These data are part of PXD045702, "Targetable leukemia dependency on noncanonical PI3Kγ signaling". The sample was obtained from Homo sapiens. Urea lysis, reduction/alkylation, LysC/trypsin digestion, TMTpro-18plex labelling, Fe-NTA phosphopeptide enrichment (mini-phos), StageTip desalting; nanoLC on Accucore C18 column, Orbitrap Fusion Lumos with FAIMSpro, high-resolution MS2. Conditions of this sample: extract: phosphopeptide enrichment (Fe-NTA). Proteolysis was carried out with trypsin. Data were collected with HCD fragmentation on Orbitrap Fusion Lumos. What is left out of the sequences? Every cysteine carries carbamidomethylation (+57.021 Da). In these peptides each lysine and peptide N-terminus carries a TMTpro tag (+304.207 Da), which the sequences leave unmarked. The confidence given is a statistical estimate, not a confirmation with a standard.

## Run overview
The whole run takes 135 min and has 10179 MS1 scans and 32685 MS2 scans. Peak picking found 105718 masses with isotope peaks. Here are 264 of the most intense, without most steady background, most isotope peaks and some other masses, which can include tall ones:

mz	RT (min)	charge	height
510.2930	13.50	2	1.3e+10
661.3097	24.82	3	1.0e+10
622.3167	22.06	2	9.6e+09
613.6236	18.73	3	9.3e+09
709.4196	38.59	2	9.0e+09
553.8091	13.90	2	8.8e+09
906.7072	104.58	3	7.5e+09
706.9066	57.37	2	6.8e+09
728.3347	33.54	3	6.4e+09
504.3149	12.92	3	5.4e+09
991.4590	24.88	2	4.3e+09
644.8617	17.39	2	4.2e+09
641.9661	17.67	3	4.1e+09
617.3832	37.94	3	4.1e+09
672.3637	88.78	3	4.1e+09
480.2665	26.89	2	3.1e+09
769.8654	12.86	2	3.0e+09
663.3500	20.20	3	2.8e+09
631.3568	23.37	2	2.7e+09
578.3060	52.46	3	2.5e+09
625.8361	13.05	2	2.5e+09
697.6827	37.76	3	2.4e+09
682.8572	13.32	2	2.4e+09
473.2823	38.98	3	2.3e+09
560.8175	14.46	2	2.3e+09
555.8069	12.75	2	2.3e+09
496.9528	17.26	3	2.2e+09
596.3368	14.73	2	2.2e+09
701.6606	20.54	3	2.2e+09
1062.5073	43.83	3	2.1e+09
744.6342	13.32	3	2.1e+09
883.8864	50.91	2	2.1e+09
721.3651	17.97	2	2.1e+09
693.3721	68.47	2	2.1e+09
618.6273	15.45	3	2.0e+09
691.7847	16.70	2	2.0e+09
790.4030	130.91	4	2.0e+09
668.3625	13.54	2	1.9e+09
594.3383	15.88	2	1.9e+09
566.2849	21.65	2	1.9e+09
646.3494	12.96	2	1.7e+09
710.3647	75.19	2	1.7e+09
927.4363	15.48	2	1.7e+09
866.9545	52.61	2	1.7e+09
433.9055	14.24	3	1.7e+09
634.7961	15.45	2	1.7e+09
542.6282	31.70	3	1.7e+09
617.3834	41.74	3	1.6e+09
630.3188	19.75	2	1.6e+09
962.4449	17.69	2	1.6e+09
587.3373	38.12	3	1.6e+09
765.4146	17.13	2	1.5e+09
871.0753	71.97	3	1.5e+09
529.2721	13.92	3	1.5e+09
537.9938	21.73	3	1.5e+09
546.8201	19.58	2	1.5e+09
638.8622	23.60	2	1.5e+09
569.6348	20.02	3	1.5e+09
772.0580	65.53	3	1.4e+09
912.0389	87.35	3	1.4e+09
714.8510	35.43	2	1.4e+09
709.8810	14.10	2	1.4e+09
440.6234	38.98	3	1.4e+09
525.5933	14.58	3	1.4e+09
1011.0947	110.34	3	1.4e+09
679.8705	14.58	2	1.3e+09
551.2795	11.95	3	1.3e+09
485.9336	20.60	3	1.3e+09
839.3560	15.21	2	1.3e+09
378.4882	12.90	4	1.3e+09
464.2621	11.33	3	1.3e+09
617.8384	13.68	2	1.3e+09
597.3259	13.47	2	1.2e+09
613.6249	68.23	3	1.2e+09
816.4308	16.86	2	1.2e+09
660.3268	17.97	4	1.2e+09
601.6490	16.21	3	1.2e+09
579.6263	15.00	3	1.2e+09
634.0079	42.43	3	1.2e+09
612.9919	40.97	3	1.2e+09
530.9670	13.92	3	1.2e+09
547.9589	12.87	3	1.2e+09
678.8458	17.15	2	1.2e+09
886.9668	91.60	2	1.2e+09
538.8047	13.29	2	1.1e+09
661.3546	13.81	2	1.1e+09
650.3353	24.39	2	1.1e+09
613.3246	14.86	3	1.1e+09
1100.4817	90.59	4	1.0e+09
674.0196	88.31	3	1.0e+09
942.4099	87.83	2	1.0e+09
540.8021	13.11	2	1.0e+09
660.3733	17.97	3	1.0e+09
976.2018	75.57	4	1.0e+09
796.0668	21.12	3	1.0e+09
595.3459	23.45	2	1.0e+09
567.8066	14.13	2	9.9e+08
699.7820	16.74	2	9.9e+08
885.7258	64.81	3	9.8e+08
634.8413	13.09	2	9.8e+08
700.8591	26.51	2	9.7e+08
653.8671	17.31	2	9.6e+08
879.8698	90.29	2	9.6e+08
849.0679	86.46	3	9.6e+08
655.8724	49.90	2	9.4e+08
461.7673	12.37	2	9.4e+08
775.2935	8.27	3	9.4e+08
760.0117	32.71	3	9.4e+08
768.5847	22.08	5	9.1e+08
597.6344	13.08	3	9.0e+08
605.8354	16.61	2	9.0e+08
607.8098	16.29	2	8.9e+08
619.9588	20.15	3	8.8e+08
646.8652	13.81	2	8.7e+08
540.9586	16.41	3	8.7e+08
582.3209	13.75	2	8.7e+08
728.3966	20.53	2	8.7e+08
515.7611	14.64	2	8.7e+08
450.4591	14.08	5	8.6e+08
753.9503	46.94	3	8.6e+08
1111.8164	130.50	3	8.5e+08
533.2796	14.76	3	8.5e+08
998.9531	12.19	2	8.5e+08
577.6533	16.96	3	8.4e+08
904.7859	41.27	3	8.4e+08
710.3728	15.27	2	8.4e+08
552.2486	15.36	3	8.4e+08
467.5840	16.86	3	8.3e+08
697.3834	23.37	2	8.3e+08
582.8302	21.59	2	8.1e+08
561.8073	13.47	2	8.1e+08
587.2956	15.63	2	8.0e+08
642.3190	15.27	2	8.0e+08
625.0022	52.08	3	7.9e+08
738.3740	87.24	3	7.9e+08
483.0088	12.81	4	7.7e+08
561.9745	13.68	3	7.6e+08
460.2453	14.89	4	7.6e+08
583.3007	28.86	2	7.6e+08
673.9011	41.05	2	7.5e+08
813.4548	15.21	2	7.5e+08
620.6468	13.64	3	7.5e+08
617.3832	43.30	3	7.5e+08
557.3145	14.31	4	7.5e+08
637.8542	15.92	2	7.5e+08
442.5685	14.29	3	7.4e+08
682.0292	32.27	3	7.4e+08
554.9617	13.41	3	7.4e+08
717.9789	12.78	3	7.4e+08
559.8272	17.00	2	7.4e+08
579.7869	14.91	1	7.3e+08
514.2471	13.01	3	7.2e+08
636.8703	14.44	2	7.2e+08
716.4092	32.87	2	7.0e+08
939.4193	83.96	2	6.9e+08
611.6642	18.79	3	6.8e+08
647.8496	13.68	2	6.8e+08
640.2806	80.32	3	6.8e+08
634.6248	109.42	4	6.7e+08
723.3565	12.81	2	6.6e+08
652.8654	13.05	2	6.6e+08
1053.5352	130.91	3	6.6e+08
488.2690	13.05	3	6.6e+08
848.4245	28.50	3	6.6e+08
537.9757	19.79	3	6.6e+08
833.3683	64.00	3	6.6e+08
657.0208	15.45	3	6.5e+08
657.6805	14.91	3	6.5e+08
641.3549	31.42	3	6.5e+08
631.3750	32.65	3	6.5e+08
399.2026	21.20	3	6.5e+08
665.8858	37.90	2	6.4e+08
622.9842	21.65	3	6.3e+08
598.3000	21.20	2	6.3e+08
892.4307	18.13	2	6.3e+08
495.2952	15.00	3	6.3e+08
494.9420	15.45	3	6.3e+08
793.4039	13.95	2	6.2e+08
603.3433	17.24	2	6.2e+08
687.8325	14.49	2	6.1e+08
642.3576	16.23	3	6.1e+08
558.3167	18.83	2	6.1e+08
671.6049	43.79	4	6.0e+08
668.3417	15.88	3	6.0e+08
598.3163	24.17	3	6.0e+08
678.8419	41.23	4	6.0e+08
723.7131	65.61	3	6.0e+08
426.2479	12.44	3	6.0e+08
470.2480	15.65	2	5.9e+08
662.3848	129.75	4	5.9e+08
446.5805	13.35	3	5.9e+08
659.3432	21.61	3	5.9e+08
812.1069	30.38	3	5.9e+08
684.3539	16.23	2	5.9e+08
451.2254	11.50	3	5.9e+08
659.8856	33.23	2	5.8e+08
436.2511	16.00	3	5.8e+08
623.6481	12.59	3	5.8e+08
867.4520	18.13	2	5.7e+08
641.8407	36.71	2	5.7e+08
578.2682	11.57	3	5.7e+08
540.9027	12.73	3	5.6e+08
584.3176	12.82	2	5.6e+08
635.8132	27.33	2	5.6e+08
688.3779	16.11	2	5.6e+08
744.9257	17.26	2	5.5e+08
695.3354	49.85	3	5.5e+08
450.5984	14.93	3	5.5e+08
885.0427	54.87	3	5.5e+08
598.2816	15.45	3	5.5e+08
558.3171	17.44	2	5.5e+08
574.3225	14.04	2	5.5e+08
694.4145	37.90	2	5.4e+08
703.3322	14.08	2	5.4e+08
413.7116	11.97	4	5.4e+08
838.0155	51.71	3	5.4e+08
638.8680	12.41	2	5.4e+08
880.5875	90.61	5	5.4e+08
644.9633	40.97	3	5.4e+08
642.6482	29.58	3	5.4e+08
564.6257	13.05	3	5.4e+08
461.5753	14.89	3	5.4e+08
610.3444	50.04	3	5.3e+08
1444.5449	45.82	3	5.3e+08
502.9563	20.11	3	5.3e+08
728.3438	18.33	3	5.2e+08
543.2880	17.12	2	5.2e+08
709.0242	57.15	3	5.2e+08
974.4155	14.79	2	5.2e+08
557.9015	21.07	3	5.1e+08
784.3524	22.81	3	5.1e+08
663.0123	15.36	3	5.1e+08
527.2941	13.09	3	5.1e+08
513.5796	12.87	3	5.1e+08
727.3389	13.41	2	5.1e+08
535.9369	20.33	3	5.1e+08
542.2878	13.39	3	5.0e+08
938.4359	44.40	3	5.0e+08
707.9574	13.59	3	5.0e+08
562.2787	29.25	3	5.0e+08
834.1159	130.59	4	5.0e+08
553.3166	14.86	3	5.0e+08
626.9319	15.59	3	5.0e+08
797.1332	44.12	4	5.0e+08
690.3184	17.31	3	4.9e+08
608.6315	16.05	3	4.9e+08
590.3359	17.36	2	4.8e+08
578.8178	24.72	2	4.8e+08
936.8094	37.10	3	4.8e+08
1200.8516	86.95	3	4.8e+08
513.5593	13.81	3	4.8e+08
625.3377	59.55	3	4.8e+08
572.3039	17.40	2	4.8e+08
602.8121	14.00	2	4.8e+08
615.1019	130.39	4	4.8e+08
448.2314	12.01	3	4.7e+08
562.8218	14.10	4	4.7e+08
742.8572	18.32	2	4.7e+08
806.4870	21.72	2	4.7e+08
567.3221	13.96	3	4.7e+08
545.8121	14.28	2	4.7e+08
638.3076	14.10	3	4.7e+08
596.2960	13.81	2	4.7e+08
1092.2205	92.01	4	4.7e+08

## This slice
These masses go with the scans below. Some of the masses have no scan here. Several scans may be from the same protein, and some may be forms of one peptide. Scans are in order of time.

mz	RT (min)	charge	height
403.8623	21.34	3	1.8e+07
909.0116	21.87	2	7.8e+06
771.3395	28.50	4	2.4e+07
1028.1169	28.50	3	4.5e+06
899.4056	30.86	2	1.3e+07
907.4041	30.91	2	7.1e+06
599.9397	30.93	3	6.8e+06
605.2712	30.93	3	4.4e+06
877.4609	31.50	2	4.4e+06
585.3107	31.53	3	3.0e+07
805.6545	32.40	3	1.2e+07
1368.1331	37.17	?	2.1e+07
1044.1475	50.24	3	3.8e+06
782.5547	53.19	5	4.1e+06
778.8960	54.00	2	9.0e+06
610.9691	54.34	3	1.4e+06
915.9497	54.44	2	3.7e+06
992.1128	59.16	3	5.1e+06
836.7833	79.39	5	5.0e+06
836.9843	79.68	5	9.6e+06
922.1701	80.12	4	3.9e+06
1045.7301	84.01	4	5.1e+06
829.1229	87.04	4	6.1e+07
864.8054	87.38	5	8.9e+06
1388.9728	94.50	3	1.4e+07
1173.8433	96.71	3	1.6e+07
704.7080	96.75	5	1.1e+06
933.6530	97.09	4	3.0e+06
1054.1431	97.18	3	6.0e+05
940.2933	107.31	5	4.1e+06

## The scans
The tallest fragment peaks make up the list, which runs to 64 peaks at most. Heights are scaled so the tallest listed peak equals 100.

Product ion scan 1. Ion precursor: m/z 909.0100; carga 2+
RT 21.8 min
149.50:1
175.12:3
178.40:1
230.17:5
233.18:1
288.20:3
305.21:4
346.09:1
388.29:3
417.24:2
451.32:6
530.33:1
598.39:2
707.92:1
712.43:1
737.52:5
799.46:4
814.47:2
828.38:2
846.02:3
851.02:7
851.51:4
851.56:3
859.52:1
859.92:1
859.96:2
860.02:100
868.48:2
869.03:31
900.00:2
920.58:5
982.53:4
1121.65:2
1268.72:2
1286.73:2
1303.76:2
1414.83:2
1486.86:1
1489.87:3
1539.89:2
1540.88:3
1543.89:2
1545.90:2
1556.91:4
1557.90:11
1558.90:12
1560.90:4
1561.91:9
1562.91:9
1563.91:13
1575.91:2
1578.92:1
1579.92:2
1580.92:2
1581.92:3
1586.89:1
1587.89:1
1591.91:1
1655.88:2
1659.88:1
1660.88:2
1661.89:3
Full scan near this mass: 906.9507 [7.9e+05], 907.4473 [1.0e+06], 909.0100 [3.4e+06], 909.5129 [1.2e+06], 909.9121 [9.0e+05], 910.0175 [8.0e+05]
Suggested sequence: KNS[Phospho]SNFK
Reliability: 99%
Protein: Histone deacetylase 1 (HDAC1, Q13547)
Fragment ions:
305.21 intact tag
451.32 y1
598.39 y2
712.43 y3
737.52 b1
799.46 y4
851.56 b2
860.02 precursor-H3PO4^2
868.48 y5-H3PO4
900.00 precursor-H2O^2
920.58 b3-H3PO4
982.53 y6-H3PO4
1121.65 b5-H3PO4
1268.72 b6-H3PO4

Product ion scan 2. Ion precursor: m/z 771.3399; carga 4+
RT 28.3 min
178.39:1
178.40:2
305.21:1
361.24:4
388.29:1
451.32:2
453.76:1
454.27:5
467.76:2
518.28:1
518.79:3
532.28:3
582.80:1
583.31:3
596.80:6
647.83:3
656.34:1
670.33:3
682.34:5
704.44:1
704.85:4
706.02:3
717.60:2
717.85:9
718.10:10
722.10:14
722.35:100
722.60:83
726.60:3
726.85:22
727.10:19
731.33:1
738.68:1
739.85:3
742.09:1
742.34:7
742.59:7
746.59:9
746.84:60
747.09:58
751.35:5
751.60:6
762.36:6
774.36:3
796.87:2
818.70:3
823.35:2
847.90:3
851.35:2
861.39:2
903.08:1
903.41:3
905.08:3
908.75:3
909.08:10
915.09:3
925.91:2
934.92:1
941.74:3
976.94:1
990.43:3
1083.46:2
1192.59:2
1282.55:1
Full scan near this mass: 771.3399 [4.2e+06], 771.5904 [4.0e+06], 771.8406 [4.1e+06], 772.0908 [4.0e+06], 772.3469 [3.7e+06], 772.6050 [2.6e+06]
Suggested sequence: RIACEEEFS[Phospho]DS[Phospho]EEEGEGGRK
Reliability: 99%
Protein: Histone deacetylase 1 (HDAC1, Q13547)
Fragment ions:
305.21 intact tag
361.24 y4^2
451.32 y1
454.27 y6^2
467.76 b5^2
518.79 y7^2
532.28 b6^2
583.31 y8^2
596.80 b7^2
647.83 y9^2
670.33 b8^2
682.34 y10-H3PO4^2
704.44 y4-NH3
704.85 b9-H3PO4^2
731.33 y10^2
739.85 y11-H3PO4^2
746.84 precursor-H3PO4^4
747.09 precursor-H3PO4^4 M+1
762.36 b10-H3PO4^2
823.35 y12-H3PO4^2
1192.59 b7

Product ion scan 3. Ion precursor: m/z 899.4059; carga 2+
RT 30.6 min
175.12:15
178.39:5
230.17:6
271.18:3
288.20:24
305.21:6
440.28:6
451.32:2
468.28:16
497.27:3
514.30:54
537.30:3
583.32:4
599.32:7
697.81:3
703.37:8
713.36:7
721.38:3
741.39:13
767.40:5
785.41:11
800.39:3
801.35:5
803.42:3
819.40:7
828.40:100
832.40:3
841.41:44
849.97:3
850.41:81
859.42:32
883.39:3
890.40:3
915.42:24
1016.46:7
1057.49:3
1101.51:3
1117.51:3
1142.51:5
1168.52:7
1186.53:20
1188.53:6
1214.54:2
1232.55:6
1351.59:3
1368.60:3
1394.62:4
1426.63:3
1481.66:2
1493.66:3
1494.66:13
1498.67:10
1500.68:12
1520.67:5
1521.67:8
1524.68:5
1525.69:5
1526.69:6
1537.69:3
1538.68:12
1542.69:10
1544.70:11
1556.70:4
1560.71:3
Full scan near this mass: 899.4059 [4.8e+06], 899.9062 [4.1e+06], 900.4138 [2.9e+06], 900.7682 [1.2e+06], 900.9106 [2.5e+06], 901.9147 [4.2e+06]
Suggested sequence: YMNSDTTS[Phospho]PELR
Reliability: 99%
Protein: Paired amphipathic helix protein Sin3a (SIN3A, Q96ST3)
Fragment ions:
175.12 y1
271.18 y2-NH3
288.20 y2
305.21 intact tag
440.28 a1
468.28 b1
497.27 y4-NH3
514.30 y4
583.32 y5-H3PO4
599.32 b2
713.36 b3
785.41 y7-H3PO4
800.39 b4
850.41 precursor-H3PO4^2
883.39 y7
890.40 precursor-H2O^2
915.42 b5
1016.46 b6
1101.51 y10-H3PO4
1117.51 b7
1186.53 b8-H3PO4
1232.55 y11-H3PO4

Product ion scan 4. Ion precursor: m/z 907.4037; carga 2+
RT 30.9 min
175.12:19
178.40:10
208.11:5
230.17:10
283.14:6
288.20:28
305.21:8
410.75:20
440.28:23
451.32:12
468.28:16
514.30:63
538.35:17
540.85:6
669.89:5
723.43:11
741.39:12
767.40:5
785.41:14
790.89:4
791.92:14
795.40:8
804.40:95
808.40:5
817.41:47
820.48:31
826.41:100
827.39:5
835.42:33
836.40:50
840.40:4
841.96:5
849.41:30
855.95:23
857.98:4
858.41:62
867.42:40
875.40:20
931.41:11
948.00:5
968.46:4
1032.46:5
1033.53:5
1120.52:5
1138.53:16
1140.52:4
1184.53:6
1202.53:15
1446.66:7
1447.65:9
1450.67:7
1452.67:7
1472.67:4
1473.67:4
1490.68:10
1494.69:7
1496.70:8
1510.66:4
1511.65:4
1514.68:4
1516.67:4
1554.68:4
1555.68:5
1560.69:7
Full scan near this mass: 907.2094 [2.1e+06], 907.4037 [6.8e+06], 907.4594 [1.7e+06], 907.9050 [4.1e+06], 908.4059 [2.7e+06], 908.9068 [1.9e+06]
Compared with scan 3, this peptide measures about 16.00 Da heavier. Recurring here: that scan's b1, y1, y2 and y4. Shifted by that mass: scan 3's b5 to 931.41, b6 to 1032.46.
Suggested sequence: YM[Oxidation]NSDTTS[Phospho]PELR
Reliability: 90%
Could also be: YM[Oxidation]NSDTT[Phospho]SPELR (confidence 5%)
Same sequence; the site is what is uncertain.
Protein: Paired amphipathic helix protein Sin3a (SIN3A, Q96ST3)
Fragment ions (top candidate):
175.12 y1
288.20 y2
305.21 intact tag
440.28 a1
468.28 b1
514.30 y4
785.41 y7-H3PO4
858.41 precursor-H3PO4^2
867.42 b5-CH4SO
875.40 precursor-CH4SO^2
931.41 b5
968.46 b6-CH4SO
1032.46 b6
1202.53 b8-H3PO4

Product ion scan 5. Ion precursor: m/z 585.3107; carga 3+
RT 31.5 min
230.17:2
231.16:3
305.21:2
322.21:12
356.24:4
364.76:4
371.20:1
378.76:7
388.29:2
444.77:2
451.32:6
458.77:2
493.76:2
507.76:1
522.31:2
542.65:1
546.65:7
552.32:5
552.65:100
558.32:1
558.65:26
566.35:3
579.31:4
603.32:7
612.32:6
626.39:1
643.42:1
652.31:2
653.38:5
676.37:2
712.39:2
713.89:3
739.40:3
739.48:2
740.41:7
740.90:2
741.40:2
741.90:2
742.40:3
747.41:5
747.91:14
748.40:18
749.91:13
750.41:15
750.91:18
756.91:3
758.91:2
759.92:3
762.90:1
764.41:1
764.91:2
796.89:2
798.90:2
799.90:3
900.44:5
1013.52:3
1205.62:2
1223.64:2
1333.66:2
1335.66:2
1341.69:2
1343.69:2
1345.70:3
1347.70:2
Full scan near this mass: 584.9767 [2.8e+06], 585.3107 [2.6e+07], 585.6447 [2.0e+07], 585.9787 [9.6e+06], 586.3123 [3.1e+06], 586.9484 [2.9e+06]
Suggested sequence: RIS[Phospho]ICSSDK
Reliability: 99%
Protein: Histone deacetylase 1 (HDAC1, Q13547)
Fragment ions:
231.16 b1^2
305.21 intact tag
322.21 b3-H3PO4^2
371.20 b3^2
378.76 b4-H3PO4^2
451.32 y1
458.77 b5-H3PO4^2
507.76 b5^2
552.65 precursor-H3PO4^3
566.35 y2
579.31 precursor-H2O^3
603.32 b8-H3PO4^2
643.42 b3-H3PO4
652.31 b8^2
653.38 y3
740.41 y4
741.40 b3
900.44 y5
1013.52 y6
1205.62 b8-H3PO4

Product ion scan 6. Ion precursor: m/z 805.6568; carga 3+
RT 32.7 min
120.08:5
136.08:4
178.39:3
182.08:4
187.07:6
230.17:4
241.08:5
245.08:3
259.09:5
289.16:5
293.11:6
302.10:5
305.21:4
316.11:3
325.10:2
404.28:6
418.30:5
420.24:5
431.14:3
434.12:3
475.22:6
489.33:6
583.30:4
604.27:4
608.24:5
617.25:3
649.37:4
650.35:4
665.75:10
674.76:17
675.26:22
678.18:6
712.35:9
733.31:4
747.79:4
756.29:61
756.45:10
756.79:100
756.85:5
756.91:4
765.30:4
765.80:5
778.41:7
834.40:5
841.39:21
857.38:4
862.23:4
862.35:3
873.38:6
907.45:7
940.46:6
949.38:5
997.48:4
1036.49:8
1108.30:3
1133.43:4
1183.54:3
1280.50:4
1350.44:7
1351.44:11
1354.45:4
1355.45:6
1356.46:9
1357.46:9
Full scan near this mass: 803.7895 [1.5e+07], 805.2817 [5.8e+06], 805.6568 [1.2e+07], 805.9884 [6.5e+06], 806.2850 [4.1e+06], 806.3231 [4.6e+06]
Suggested sequence: IACEEEFS[Phospho]DSEEEGEGGR picked at isotope +1
Reliability: 85%
Protein: Histone deacetylase 1 (HDAC1, Q13547)
Fragment ions:
120.08 Imm-F
289.16 y3
305.21 intact tag
418.30 b1
475.22 y5
489.33 b2
604.27 y6
649.37 b3
733.31 y7
778.41 b4
862.35 y8
907.45 b5
949.38 y9
1036.49 b6
1133.43 y11-H3PO4
1280.50 y12-H3PO4

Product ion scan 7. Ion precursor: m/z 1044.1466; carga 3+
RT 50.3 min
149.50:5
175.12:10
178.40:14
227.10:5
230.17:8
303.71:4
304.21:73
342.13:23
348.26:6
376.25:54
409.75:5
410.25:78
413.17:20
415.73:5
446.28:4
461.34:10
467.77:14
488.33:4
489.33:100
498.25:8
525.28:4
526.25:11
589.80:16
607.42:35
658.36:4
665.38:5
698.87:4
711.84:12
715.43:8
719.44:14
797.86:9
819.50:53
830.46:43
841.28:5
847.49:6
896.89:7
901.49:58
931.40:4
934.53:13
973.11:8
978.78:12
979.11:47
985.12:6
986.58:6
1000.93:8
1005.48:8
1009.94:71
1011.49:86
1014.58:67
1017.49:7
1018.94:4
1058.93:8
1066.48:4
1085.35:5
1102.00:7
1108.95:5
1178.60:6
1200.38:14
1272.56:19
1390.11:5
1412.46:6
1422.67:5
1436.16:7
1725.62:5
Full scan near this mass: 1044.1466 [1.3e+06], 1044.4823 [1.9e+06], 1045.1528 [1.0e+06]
Suggested sequence: AIPEDAIPEES[Phospho]GDEDEDDPDKR
Reliability: 99%
Protein: Histone deacetylase 1 (HDAC1, Q13547)
Fragment ions:
175.12 y1
227.10 int. PE
304.21 y2^2
342.13 int. PED
348.26 a1
376.25 b1
410.25 y4^2
413.17 int. PEDA
461.34 a2
467.77 y5^2
489.33 b2
525.28 y6^2
526.25 int. PEDAI
589.80 y7^2
607.42 y2
711.84 y9^2
715.43 b4
797.86 y11^2
819.50 y4
830.46 b5
896.89 y13-H3PO4^2
901.49 b6
934.53 y5
986.58 a7
1009.94 y15-H3PO4^2
1011.49 precursor-H3PO4^3
1014.58 b7
1058.93 y15^2
1066.48 y16-H3PO4^2
1102.00 y17-H3PO4^2
1178.60 y7
1272.56 y20-H3PO4^2
1422.67 y9

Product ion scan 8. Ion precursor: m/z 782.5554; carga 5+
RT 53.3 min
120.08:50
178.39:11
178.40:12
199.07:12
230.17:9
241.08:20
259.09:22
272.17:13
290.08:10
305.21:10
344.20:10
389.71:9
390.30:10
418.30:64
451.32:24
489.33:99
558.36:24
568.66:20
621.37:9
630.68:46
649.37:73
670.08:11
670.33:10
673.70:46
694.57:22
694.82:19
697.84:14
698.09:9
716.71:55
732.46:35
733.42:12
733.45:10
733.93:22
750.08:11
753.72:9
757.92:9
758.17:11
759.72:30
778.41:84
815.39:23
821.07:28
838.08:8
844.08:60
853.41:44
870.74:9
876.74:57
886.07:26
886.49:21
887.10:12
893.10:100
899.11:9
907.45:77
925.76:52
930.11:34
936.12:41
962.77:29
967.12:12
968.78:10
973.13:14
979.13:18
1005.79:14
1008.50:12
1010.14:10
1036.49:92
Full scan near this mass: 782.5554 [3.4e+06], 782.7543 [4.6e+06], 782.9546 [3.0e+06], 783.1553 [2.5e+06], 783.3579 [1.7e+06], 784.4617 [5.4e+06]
Suggested sequence: IACEEEFS[Phospho]DS[Phospho]EEEGEGGRKNSSNFK picked at isotope +1
Reliability: 65%
Could also be: IACEEEFSDSEEEGEGGRKNS[Phospho]S[Phospho]NFK picked at isotope +1 (confidence 5%)
Same sequence; the site is what is uncertain.
Protein: Histone deacetylase 1 (HDAC1, Q13547), if the peptide is right
Fragment ions (top candidate):
120.08 Imm-F
305.21 intact tag
390.30 a1
418.30 b1
451.32 y1
489.33 b2
621.37 a3
649.37 b3
778.41 b4
853.41 y17^3
886.49 y5
907.45 b5
1008.50 a6
1036.49 b6

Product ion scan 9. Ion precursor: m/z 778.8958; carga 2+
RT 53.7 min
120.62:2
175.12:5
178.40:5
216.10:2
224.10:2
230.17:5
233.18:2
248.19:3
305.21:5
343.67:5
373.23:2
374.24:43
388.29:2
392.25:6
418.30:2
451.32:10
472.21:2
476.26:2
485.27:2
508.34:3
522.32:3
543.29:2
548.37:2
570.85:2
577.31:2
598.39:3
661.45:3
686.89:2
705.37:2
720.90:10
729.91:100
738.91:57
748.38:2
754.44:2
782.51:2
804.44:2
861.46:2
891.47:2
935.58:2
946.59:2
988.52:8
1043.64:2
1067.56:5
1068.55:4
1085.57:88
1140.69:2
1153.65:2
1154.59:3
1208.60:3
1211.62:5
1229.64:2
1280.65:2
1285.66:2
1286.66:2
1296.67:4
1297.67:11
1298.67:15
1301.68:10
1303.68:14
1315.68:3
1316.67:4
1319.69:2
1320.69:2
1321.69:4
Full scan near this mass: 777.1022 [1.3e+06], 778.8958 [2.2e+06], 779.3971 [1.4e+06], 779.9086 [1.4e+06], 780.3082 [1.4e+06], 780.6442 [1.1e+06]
Suggested sequence: S[Phospho]PPSVQSLAMR
Reliability: 99%
Protein: Histone-lysine N-methyltransferase EHMT2 (EHMT2, Q96KQ7)
Fragment ions:
175.12 y1
216.10 int. QS
305.21 intact tag
472.21 b1
543.29 y10^2
577.31 y5
705.37 y6
729.91 precursor-H3PO4^2
754.44 b5-H3PO4
804.44 y7
891.47 y8
988.52 y9
1067.56 y10-H2O
1068.55 y10-NH3
1085.57 y10
1153.65 b9-H3PO4

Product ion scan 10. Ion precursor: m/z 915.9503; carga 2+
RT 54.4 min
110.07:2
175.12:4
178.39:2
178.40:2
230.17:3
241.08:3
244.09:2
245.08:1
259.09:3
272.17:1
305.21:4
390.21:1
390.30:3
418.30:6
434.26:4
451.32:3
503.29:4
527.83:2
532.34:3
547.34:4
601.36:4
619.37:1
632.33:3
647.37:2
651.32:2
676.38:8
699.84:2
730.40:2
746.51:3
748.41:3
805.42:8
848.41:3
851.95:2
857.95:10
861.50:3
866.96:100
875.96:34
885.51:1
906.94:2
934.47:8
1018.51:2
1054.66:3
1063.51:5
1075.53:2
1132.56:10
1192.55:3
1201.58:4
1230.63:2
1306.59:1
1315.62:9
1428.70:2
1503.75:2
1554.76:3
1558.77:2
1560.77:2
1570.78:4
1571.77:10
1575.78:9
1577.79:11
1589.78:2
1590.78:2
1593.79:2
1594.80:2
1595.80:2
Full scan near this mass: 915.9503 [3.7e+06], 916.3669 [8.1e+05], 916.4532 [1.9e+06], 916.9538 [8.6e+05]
Suggested sequence: LNS[Phospho]GGGLSEELGSAR
Reliability: 99%
Protein: Histone-lysine N-methyltransferase EHMT2 (EHMT2, Q96KQ7)
Fragment ions:
175.12 y1
241.08 int. EE-H2O
259.09 int. EE
305.21 intact tag
390.21 y4
390.30 a1
418.30 b1
503.29 y5
532.34 b2
601.36 b3-H3PO4
632.33 y6
848.41 y8
866.96 precursor-H3PO4^2
885.51 b7-H3PO4
906.94 precursor-H2O^2
1018.51 y10
1075.53 y11
1132.56 y12
1201.58 y13-H3PO4
1230.63 b10-H3PO4
1315.62 y14-H3PO4

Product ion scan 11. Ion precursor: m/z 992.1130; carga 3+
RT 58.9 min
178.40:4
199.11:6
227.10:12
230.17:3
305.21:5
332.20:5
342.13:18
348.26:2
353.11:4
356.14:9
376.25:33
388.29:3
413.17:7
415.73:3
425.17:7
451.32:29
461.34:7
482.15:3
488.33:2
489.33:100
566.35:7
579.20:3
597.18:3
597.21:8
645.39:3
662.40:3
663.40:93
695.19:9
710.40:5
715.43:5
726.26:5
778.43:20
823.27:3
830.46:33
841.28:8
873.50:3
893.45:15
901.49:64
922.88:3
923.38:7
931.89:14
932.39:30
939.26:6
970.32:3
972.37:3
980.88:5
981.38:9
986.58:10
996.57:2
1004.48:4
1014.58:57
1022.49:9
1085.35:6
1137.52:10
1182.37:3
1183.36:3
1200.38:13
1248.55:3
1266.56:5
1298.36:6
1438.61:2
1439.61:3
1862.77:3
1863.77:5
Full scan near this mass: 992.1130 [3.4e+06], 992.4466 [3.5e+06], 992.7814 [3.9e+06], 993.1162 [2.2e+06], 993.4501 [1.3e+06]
Relative to scan 7, this peptide measures about 156.10 Da lighter. Recurring here: scan 7's b1, b2, b4, b5, b6 and b7. Moved by the same mass, divided by the ion's charge: scan 7's y2 to 451.32 (y1 here), y4 to 663.40 (y3 here), y4^2 to 332.20 (y3^2 here), y5 to 778.43 (y4 here), y7 to 1022.49 (y6 here).
Suggested sequence: AIPEDAIPEES[Phospho]GDEDEDDPDK
Reliability: 99%
Protein: Histone deacetylase 1 (HDAC1, Q13547)
Fragment ions:
199.11 int. PE-CO
227.10 int. PE
305.21 intact tag
332.20 y3^2
342.13 int. PED
348.26 a1
356.14 int. PEE
376.25 b1
413.17 int. PEDA
451.32 y1
461.34 a2
489.33 b2
566.35 y2
645.39 y3-H2O
663.40 y3
695.19 int. PEES[Phospho]GD
715.43 b4
778.43 y4
830.46 b5
873.50 a6
893.45 y5
901.49 b6
931.89 y14-H3PO4^2
932.39 y14-H3PO4^2 M+1
972.37 y14-NH3^2
980.88 y14^2
981.38 y14^2 M+1
986.58 a7
996.57 b7-H2O
1004.48 y6-H2O
1014.58 b7
1022.49 y6
1137.52 y7
1248.55 y8-H2O
1266.56 y8
1438.61 y10
1439.61 y10 M+1
1862.77 y14-H3PO4
1863.77 y14-H3PO4 M+1

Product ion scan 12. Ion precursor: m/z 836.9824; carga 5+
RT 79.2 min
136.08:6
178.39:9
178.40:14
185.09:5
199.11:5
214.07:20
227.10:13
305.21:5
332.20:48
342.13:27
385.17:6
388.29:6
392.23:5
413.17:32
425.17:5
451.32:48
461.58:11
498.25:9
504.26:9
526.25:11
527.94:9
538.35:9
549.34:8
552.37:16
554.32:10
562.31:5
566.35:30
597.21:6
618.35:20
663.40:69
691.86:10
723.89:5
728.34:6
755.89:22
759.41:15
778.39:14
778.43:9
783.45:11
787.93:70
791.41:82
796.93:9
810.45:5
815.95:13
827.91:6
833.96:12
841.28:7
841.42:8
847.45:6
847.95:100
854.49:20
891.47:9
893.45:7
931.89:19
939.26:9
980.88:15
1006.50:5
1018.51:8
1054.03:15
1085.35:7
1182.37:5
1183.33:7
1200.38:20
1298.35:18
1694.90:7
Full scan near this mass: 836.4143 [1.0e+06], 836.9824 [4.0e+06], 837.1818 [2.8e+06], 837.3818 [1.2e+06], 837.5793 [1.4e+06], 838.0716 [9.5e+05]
Suggested sequence: MLPHAPGVQM[Oxidation]QAIPEDAIPEES[Phospho]GDEDEDDPDK picked at isotope +1
Reliability: 99%
Protein: Histone deacetylase 1 (HDAC1, Q13547)
Fragment ions:
199.11 int. PE-CO
227.10 int. PE
305.21 intact tag
332.20 y3^2
342.13 int. PED
392.23 b4^2
413.17 int. PEDA
451.32 y1
526.25 int. PEDAI
549.34 b2
554.32 b8^2
566.35 y2
618.35 b9^2
663.40 y3
691.86 b10^2
755.89 b11^2
778.43 y4
783.45 b4
791.41 b12^2
847.95 b13^2
854.49 b5
893.45 y5
931.89 y14-H3PO4^2
980.88 y14^2
1018.51 b16^2
1054.03 b17^2
1694.90 b13

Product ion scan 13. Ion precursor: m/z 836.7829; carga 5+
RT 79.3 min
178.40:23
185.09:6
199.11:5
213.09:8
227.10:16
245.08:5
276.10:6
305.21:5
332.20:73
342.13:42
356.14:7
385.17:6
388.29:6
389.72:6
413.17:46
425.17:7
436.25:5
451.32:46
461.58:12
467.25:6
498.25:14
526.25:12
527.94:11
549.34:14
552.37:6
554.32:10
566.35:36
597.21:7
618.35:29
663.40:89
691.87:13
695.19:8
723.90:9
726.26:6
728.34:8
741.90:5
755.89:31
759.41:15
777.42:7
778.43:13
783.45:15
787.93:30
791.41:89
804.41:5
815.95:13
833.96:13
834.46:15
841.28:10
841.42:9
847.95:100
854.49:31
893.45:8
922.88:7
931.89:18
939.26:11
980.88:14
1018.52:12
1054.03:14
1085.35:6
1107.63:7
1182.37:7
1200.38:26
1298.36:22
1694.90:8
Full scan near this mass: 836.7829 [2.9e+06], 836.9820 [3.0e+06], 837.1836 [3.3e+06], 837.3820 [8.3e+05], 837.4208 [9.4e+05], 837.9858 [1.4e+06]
Against scan 11, the neutral mass is about 1205.56 Da heavier. The peaks in common include scan 11's y1, y2, y3, y3^2, y4, y5 and y14^2. Shifted by that mass: scan 11's b2 to 1694.90 (b13 here).
Suggested sequence: MLPHAPGVQM[Oxidation]QAIPEDAIPEES[Phospho]GDEDEDDPDK
Reliability: 99%
Protein: Histone deacetylase 1 (HDAC1, Q13547)
Fragment ions:
185.09 int. DP-CO
199.11 int. PE-CO
213.09 int. DP
227.10 int. PE
245.08 int. ED
276.10 int. QM[Oxidation]
305.21 intact tag
332.20 y3^2
342.13 int. PED
356.14 int. PEE
389.72 y4^2
413.17 int. PEDA
436.25 b1
451.32 y1
526.25 int. PEDAI
549.34 b2
554.32 b8^2
566.35 y2
618.35 b9^2
663.40 y3
691.87 b10^2
695.19 int. PEES[Phospho]GD
755.89 b11^2
778.43 y4
783.45 b4
791.41 b12^2
847.95 b13^2
854.49 b5
893.45 y5
931.89 y14-H3PO4^2
980.88 y14^2
1018.52 b16^2
1054.03 b17^2
1107.63 b8
1694.90 b13

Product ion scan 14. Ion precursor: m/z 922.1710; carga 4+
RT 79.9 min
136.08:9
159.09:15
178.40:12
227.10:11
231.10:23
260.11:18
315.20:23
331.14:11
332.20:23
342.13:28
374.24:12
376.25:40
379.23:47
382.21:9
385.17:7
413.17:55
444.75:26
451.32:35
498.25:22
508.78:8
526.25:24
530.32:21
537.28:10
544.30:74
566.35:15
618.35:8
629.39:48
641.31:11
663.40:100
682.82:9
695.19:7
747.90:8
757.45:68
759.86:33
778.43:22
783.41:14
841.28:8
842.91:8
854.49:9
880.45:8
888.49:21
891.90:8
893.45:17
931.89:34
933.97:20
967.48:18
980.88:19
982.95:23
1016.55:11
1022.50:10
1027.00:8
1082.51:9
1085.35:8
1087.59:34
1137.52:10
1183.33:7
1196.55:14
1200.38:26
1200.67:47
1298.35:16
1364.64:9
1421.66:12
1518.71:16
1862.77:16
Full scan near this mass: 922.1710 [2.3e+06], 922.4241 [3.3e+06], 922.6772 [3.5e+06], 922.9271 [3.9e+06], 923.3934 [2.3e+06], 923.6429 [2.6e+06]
Against scan 11, this peptide measures about 711.34 Da heavier. Shared peaks include that scan's y2, y3, y3^2, y4, y5, y6, y7 and y14^2. Moved by the same mass: scan 11's b2 to 1200.67 (b9 here).
Suggested sequence: APGVQMQAIPEDAIPEES[Phospho]GDEDEDDPDK
Reliability: 99%
Protein: Histone deacetylase 1 (HDAC1, Q13547)
Fragment ions:
227.10 int. PE
260.11 int. QM
331.14 int. MQA
332.20 y3^2
342.13 int. PED
376.25 b1
382.21 int. PGVQ
413.17 int. PEDA
451.32 y1
526.25 int. PEDAI
530.32 b3
566.35 y2
629.39 b4
641.31 int. PGVQMQ
663.40 y3
695.19 int. PEES[Phospho]GD
757.45 b5
778.43 y4
888.49 b6
893.45 y5
931.89 y14-H3PO4^2
980.88 y14^2
1016.55 b7
1022.50 y6
1087.59 b8
1137.52 y7
1200.67 b9
1862.77 y14-H3PO4

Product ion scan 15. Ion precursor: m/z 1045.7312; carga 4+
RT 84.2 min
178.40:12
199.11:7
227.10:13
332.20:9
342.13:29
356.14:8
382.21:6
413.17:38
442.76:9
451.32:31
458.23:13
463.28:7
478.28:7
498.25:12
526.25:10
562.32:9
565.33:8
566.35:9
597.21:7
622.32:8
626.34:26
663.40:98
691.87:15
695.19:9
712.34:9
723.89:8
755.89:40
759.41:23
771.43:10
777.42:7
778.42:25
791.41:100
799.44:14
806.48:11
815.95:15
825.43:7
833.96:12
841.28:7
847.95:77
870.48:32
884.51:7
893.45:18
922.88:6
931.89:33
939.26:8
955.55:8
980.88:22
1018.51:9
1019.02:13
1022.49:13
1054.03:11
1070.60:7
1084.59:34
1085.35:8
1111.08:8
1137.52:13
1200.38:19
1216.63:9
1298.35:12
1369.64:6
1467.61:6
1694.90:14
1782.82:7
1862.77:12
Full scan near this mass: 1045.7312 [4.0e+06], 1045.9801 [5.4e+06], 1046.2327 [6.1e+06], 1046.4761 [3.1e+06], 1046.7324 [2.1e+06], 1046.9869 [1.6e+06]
The same neutral mass as scan 13, at another charge, but 5 min later. A modification may sit on another residue here, which would move the fragments between the two sites. Recurring here: that scan's b17^2, y1, y2, y3, y3^2, y4, y5 and y14^2.
Suggested sequence: M[Oxidation]LPHAPGVQMQAIPEDAIPEES[Phospho]GDEDEDDPDK
Reliability: 99%
Protein: Histone deacetylase 1 (HDAC1, Q13547)
Fragment ions:
199.11 int. PE-CO
227.10 int. PE
332.20 y3^2
342.13 int. PED
356.14 int. PEE
382.21 int. PGVQ
413.17 int. PEDA
451.32 y1
526.25 int. PEDAI
562.32 b8^2
565.33 b2
566.35 y2
626.34 b9^2
663.40 y3
691.87 b10^2
695.19 int. PEES[Phospho]GD
755.89 b11^2
778.42 y4
791.41 b12^2
799.44 b4
806.48 b5-CH4SO
847.95 b13^2
870.48 b5
893.45 y5
931.89 y14-H3PO4^2
980.88 y14^2
1018.51 b16^2
1019.02 b16^2 M+1
1022.49 y6
1054.03 b17^2
1137.52 y7
1694.90 b13
1862.77 y14-H3PO4

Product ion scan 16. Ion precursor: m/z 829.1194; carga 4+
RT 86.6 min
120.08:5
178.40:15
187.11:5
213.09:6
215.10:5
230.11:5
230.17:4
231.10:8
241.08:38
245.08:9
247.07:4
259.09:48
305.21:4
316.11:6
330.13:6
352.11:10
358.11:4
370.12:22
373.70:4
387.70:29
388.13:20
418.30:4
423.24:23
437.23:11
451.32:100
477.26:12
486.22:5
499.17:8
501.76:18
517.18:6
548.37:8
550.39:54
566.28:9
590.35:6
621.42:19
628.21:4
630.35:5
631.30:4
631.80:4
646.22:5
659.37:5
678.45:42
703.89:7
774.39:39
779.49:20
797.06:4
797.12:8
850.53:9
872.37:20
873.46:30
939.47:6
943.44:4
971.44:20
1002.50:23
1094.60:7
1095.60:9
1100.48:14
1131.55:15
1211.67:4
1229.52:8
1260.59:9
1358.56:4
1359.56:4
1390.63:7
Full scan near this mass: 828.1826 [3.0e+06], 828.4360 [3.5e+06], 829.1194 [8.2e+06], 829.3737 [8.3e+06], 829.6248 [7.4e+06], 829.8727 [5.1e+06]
Suggested sequence: GDLS[Phospho]DVEEEEEEEMDVDEATGAVK
Reliability: 99%
Protein: Paired amphipathic helix protein Sin3a (SIN3A, Q96ST3)
Fragment ions:
187.11 int. DV-CO
215.10 int. DV
230.11 int. ATG
231.10 int. EE-CO
241.08 int. EE-H2O
245.08 int. DE
247.07 int. MD
259.09 int. EE
305.21 intact tag
316.11 int. DEA
330.13 int. DVD
370.12 int. EEE-H2O
388.13 int. EEE
451.32 y1
477.26 b2
517.18 int. EEEE
550.39 y2
590.35 b3
621.42 y3
659.37 b4-H3PO4
678.45 y4
774.39 b5-H3PO4
779.49 y5
850.53 y6
872.37 b5
873.46 b6-H3PO4
943.44 a6
971.44 b6
1002.50 b7-H3PO4
1094.60 y8
1095.60 y8 M+1
1100.48 b7
1131.55 b8-H3PO4
1229.52 b8
1260.59 b9-H3PO4
1358.56 b9
1359.56 b9 M+1

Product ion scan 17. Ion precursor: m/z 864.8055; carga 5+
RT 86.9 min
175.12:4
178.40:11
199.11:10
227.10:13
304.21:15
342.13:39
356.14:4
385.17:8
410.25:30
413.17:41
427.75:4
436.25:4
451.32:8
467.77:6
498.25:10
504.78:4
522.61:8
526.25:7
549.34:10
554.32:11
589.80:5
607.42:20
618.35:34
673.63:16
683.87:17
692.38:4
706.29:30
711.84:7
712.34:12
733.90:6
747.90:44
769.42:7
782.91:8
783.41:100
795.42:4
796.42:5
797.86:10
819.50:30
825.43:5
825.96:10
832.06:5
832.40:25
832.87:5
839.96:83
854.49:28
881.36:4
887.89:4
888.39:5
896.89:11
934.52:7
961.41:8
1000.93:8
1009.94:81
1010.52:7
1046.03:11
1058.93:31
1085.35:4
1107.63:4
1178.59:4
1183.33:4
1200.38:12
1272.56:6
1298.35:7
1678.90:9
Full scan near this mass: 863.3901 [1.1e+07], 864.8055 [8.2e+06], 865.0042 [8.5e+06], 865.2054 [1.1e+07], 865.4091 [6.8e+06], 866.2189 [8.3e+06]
Against scan 7, this peptide measures about 1189.57 Da heavier. Recurring here: scan 7's y4^2, y5, y5^2, y7, y7^2, y9^2, y11^2 and y15^2. Moved by the same mass: scan 7's b2 to 1678.90 (b13 here).
Suggested sequence: MLPHAPGVQMQAIPEDAIPEES[Phospho]GDEDEDDPDKR
Reliability: 99%
Protein: Histone deacetylase 1 (HDAC1, Q13547)
Fragment ions:
175.12 y1
199.11 int. PE-CO
227.10 int. PE
304.21 y2^2
342.13 int. PED
356.14 int. PEE
410.25 y4^2
413.17 int. PEDA
427.75 b5^2
436.25 b1
467.77 y5^2
504.78 b7^2
526.25 int. PEDAI
549.34 b2
554.32 b8^2
589.80 y7^2
607.42 y2
618.35 b9^2
683.87 b10^2
706.29 y15^3
711.84 y9^2
712.34 y9^2 M+1
747.90 b11^2
783.41 b12^2
797.86 y11^2
819.50 y4
839.96 b13^2
854.49 b5
881.36 y12^2
896.89 y13-H3PO4^2
934.52 y5
961.41 y14-H3PO4^2
1009.94 y15-H3PO4^2
1010.52 b16^2
1046.03 b17^2
1058.93 y15^2
1107.63 b8
1178.59 y7
1272.56 y20-H3PO4^2
1678.90 b13

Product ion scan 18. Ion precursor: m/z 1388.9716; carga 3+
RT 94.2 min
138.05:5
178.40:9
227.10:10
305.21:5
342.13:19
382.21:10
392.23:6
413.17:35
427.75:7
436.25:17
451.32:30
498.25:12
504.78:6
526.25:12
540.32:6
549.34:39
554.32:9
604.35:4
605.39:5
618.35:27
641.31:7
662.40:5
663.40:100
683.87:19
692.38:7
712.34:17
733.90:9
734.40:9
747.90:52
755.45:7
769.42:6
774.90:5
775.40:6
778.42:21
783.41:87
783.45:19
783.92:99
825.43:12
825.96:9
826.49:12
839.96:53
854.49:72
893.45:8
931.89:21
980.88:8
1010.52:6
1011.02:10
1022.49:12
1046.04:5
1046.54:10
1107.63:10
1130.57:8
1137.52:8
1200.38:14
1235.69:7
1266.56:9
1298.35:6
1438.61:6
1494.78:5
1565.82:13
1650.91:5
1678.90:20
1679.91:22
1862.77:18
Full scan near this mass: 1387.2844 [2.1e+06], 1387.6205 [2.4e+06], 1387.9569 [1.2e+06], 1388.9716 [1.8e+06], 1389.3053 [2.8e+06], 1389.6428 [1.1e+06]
Suggested sequence: MLPHAPGVQMQAIPEDAIPEES[Phospho]GDEDEDDPDK picked at isotope +1
Reliability: 99%
Protein: Histone deacetylase 1 (HDAC1, Q13547)
Fragment ions:
227.10 int. PE
305.21 intact tag
342.13 int. PED
382.21 int. PGVQ
392.23 b4^2
413.17 int. PEDA
427.75 b5^2
436.25 b1
451.32 y1
504.78 b7^2
526.25 int. PEDAI
549.34 b2
554.32 b8^2
618.35 b9^2
641.31 int. PGVQMQ
663.40 y3
683.87 b10^2
747.90 b11^2
755.45 a4
774.90 b12-NH3^2
775.40 b12-NH3^2 M+1
778.42 y4
783.41 b12^2
783.45 b4
783.92 b12^2 M+1
826.49 a5
839.96 b13^2
854.49 b5
893.45 y5
931.89 y14-H3PO4^2
980.88 y14^2
1010.52 b16^2
1011.02 b16^2 M+1
1022.49 y6
1046.04 b17^2
1046.54 b17^2 M+1
1107.63 b8
1137.52 y7
1235.69 b9
1266.56 y8
1438.61 y10
1494.78 b11
1565.82 b12
1650.91 a13
1678.90 b13
1679.91 b13 M+1
1862.77 y14-H3PO4

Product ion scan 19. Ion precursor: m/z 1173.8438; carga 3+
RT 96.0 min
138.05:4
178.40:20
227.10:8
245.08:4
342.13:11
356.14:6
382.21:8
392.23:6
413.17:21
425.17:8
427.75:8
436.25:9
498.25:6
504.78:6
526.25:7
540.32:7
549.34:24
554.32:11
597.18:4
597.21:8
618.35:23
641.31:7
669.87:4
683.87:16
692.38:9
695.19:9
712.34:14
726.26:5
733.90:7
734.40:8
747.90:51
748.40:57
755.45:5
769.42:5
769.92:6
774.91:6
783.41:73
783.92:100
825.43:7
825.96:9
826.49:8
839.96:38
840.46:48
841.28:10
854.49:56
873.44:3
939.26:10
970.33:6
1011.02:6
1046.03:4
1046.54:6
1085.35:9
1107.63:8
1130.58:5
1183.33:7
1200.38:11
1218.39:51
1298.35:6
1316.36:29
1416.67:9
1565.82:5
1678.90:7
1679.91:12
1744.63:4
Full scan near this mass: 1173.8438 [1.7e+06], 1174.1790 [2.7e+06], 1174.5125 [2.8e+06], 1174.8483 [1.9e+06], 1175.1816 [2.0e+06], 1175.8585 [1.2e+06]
Relative to scan 17, the neutral mass is about 800.48 Da lighter. Recurring here: that scan's b8^2, b9^2, b10^2, b11^2, b12^2, b13, b13^2 and b17^2.
Suggested sequence: MLPHAPGVQMQAIPEDAIPEES[Phospho]GDEDEDD
Reliability: 90%
Protein: Histone deacetylase 1 (HDAC1, Q13547)
Fragment ions:
227.10 int. PE
245.08 int. ED
342.13 int. PED
356.14 int. PEE
382.21 int. PGVQ
392.23 b4^2
413.17 int. PEDA
427.75 b5^2
436.25 b1
504.78 b7^2
526.25 int. PEDAI
549.34 b2
554.32 b8^2
618.35 b9^2
641.31 int. PGVQMQ
683.87 b10^2
695.19 int. PEES[Phospho]GD
747.90 b11^2
748.40 b11^2 M+1
774.91 b12-NH3^2
783.41 b12^2
783.92 b12^2 M+1
826.49 a5
839.96 b13^2
840.46 b13^2 M+1
854.49 b5
1046.03 b17^2
1046.54 b17^2 M+1
1107.63 b8
1218.39 y11-H3PO4
1298.35 y11-H2O
1316.36 y11
1565.82 b12
1678.90 b13
1679.91 b13 M+1

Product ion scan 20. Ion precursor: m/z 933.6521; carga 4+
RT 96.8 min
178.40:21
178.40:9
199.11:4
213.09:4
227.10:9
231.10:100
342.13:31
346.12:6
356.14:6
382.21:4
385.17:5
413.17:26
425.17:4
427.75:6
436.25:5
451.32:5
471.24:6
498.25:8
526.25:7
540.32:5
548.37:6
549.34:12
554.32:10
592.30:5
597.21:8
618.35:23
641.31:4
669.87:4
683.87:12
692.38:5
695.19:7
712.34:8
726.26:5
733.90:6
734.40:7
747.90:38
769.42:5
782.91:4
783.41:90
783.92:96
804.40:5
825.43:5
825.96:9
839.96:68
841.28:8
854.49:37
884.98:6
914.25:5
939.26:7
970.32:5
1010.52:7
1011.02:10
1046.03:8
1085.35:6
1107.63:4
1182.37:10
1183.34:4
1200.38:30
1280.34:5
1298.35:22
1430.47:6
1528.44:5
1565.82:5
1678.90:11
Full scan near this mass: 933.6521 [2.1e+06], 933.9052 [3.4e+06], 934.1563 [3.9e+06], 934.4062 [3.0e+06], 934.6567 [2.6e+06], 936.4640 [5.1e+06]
Against scan 19, the neutral mass is about 212.07 Da heavier. Recurring here: that scan's b9^2, b10^2, b11^2, b12, b12^2, b13, b13^2 and b17^2. Moved by the same mass: that scan's y11 to 1528.44 (y13 here).
Suggested sequence: MLPHAPGVQMQAIPEDAIPEES[Phospho]GDEDEDDPD
Reliability: 90%
Protein: Histone deacetylase 1 (HDAC1, Q13547)
Fragment ions:
199.11 int. PE-CO
213.09 y2-H2O
227.10 int. PE
231.10 y2
342.13 int. PED
346.12 y3
356.14 int. PEE
382.21 int. PGVQ
413.17 int. PEDA
427.75 b5^2
436.25 b1
526.25 int. PEDAI
549.34 b2
554.32 b8^2
618.35 b9^2
641.31 int. PGVQMQ
683.87 b10^2
695.19 int. PEES[Phospho]GD
747.90 b11^2
783.41 b12^2
783.92 b12^2 M+1
839.96 b13^2
854.49 b5
1010.52 b16^2
1011.02 b16^2 M+1
1046.03 b17^2
1107.63 b8
1430.47 y13-H3PO4
1528.44 y13
1565.82 b12
1678.90 b13

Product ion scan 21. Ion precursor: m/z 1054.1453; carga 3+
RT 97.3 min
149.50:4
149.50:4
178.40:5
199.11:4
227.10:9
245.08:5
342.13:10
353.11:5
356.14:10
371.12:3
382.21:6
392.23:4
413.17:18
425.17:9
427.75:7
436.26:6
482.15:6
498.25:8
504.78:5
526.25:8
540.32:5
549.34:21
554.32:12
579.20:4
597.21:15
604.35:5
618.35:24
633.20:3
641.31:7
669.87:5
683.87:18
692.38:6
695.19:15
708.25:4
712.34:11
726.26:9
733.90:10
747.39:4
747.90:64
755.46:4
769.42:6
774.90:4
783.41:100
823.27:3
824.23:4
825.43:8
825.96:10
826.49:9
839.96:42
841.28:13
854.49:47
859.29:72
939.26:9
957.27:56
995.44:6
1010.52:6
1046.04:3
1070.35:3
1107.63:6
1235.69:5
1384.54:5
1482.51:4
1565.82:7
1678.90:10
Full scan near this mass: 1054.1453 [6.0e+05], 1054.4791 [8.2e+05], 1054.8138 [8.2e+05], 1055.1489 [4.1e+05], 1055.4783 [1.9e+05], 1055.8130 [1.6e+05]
Against scan 19, this peptide measures about 359.10 Da lighter. Recurring here: scan 19's b9^2, b10^2, b11^2, b12, b12^2, b13, b13^2 and b17^2. Shifted by that mass: that scan's y11 to 957.27 (y8 here).
Suggested sequence: MLPHAPGVQMQAIPEDAIPEES[Phospho]GDED
Reliability: 99%
Protein: Histone deacetylase 1 (HDAC1, Q13547)
Fragment ions:
199.11 int. PE-CO
227.10 int. PE
245.08 y2-H2O
342.13 int. PED
356.14 int. PEE
382.21 int. PGVQ
392.23 b4^2
413.17 int. PEDA
427.75 b5^2
436.26 b1
504.78 b7^2
526.25 int. PEDAI
549.34 b2
554.32 b8^2
618.35 b9^2
633.20 y6-H3PO4
641.31 int. PGVQMQ
683.87 b10^2
695.19 int. PEES[Phospho]GD
747.90 b11^2
774.90 b12-NH3^2
783.41 b12^2
826.49 a5
839.96 b13^2
854.49 b5
859.29 y8-H3PO4
939.26 y8-H2O
957.27 y8
1010.52 b16^2
1046.04 b17^2
1070.35 y9
1107.63 b8
1235.69 b9
1384.54 y13-H3PO4
1482.51 y13
1565.82 b12
1678.90 b13

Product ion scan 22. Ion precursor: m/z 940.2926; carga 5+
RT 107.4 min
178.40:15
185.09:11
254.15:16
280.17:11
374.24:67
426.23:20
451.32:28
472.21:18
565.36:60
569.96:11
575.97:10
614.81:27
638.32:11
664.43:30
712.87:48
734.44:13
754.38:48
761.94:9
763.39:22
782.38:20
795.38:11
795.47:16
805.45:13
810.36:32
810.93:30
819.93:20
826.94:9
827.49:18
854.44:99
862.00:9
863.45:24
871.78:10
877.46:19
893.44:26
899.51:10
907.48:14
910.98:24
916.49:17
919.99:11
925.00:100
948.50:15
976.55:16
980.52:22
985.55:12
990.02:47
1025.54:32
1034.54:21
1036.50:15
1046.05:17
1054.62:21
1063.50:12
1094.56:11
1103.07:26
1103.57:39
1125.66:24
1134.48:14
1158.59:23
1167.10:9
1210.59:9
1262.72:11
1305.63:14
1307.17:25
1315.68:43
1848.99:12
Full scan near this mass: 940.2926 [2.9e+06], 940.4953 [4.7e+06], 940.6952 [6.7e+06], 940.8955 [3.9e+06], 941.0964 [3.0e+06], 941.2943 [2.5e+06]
Suggested sequence: S[Phospho]PPVQPHTPVTISLGTAPSLQNNQPVEFNHAINYVNK
Reliability: 99%
Protein: Paired amphipathic helix protein Sin3a (SIN3A, Q96ST3)
Fragment ions:
185.09 int. PS
426.23 int. PSLQ
451.32 y1
472.21 b1
565.36 y2
614.81 b8^2
638.32 a3
664.43 y3
712.87 b10^2
754.38 b11-H2O^2
763.39 b11^2
795.47 b5-H3PO4
810.93 b12-H2O^2
819.93 b12^2
826.94 y11^2
827.49 y4
854.44 b13-H2O^2
863.45 b13^2
877.46 y20^3
893.44 b5
899.51 b15-H3PO4^2
910.98 b14-H2O^2
916.49 y13-NH3^2
919.99 b14^2
925.00 y13^2
948.50 b15^2
980.52 y14-NH3^2
985.55 b17-H3PO4^2
990.02 b16-H2O^2
1025.54 b17-H2O^2
1034.54 b17^2
1046.05 y15^2
1054.62 y6
1094.56 y16-NH3^2
1103.07 y16^2
1103.57 y16^2 M+1
1125.66 y7
1158.59 y17-NH3^2
1167.10 y17^2
1210.59 b8-H2O
1262.72 y8
1307.17 y20-NH3^2
1315.68 y20^2
1848.99 y13

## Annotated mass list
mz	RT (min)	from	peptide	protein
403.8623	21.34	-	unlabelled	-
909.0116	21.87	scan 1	KNS[Phospho]SNFK	HDAC1
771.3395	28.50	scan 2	RIACEEEFS[Phospho]DS[Phospho]EEEGEGGRK	HDAC1
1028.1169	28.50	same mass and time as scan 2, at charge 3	RIACEEEFS[Phospho]DS[Phospho]EEEGEGGRK	HDAC1
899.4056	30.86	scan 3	YMNSDTTS[Phospho]PELR	SIN3A
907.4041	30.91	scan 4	YM[Oxidation]NSDTTS[Phospho]PELR (site uncertain)	SIN3A
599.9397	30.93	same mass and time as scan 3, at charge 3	YMNSDTTS[Phospho]PELR	SIN3A
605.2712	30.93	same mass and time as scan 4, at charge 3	YM[Oxidation]NSDTTS[Phospho]PELR (site uncertain)	SIN3A
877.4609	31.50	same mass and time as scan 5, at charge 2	RIS[Phospho]ICSSDK	HDAC1
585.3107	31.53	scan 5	RIS[Phospho]ICSSDK	HDAC1
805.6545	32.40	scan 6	IACEEEFS[Phospho]DSEEEGEGGR picked at isotope +1	HDAC1
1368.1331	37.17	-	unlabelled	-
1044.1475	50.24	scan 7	AIPEDAIPEES[Phospho]GDEDEDDPDKR	HDAC1
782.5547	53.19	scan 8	IACEEEFS[Phospho]DS[Phospho]EEEGEGGRKNSSNFK picked at isotope +1 (uncertain)	HDAC1, if the peptide is right
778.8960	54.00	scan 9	S[Phospho]PPSVQSLAMR	EHMT2
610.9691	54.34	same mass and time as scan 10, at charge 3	LNS[Phospho]GGGLSEELGSAR	EHMT2
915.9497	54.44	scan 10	LNS[Phospho]GGGLSEELGSAR	EHMT2
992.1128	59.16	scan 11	AIPEDAIPEES[Phospho]GDEDEDDPDK	HDAC1
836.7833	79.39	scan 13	MLPHAPGVQM[Oxidation]QAIPEDAIPEES[Phospho]GDEDEDDPDK	HDAC1
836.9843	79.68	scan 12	MLPHAPGVQM[Oxidation]QAIPEDAIPEES[Phospho]GDEDEDDPDK picked at isotope +1	HDAC1
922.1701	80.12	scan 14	APGVQMQAIPEDAIPEES[Phospho]GDEDEDDPDK	HDAC1
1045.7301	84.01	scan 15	M[Oxidation]LPHAPGVQMQAIPEDAIPEES[Phospho]GDEDEDDPDK	HDAC1
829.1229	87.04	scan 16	GDLS[Phospho]DVEEEEEEEMDVDEATGAVK	SIN3A
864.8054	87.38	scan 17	MLPHAPGVQMQAIPEDAIPEES[Phospho]GDEDEDDPDKR	HDAC1
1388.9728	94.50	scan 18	MLPHAPGVQMQAIPEDAIPEES[Phospho]GDEDEDDPDK picked at isotope +1	HDAC1
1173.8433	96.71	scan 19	MLPHAPGVQMQAIPEDAIPEES[Phospho]GDEDEDD	HDAC1
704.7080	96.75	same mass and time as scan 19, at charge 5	MLPHAPGVQMQAIPEDAIPEES[Phospho]GDEDEDD	HDAC1
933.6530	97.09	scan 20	MLPHAPGVQMQAIPEDAIPEES[Phospho]GDEDEDDPD	HDAC1
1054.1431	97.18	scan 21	MLPHAPGVQMQAIPEDAIPEES[Phospho]GDED	HDAC1
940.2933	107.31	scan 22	S[Phospho]PPVQPHTPVTISLGTAPSLQNNQPVEFNHAINYVNK	SIN3A

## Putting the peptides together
- Scans 1, 2, 5, 6, 7, 11, 12, 13, 14, 15, 17, 18, 19, 20 and 21: 12 peptides of Histone deacetylase 1 (HDAC1, Q13547). These scans cover residues 372-438 of its 482 residues. Scan 8 may belong here too.
- Scans 3, 4, 16 and 22: 3 peptides of Paired amphipathic helix protein Sin3a (SIN3A, Q96ST3). These scans cover residues 277-313, 829-852 and 1105-1116 of its 1273 residues.
- Scans 9 and 10: 2 peptides of Histone-lysine N-methyltransferase EHMT2 (EHMT2, Q96KQ7). These scans cover residues 140-150 and 230-244 of its 1210 residues.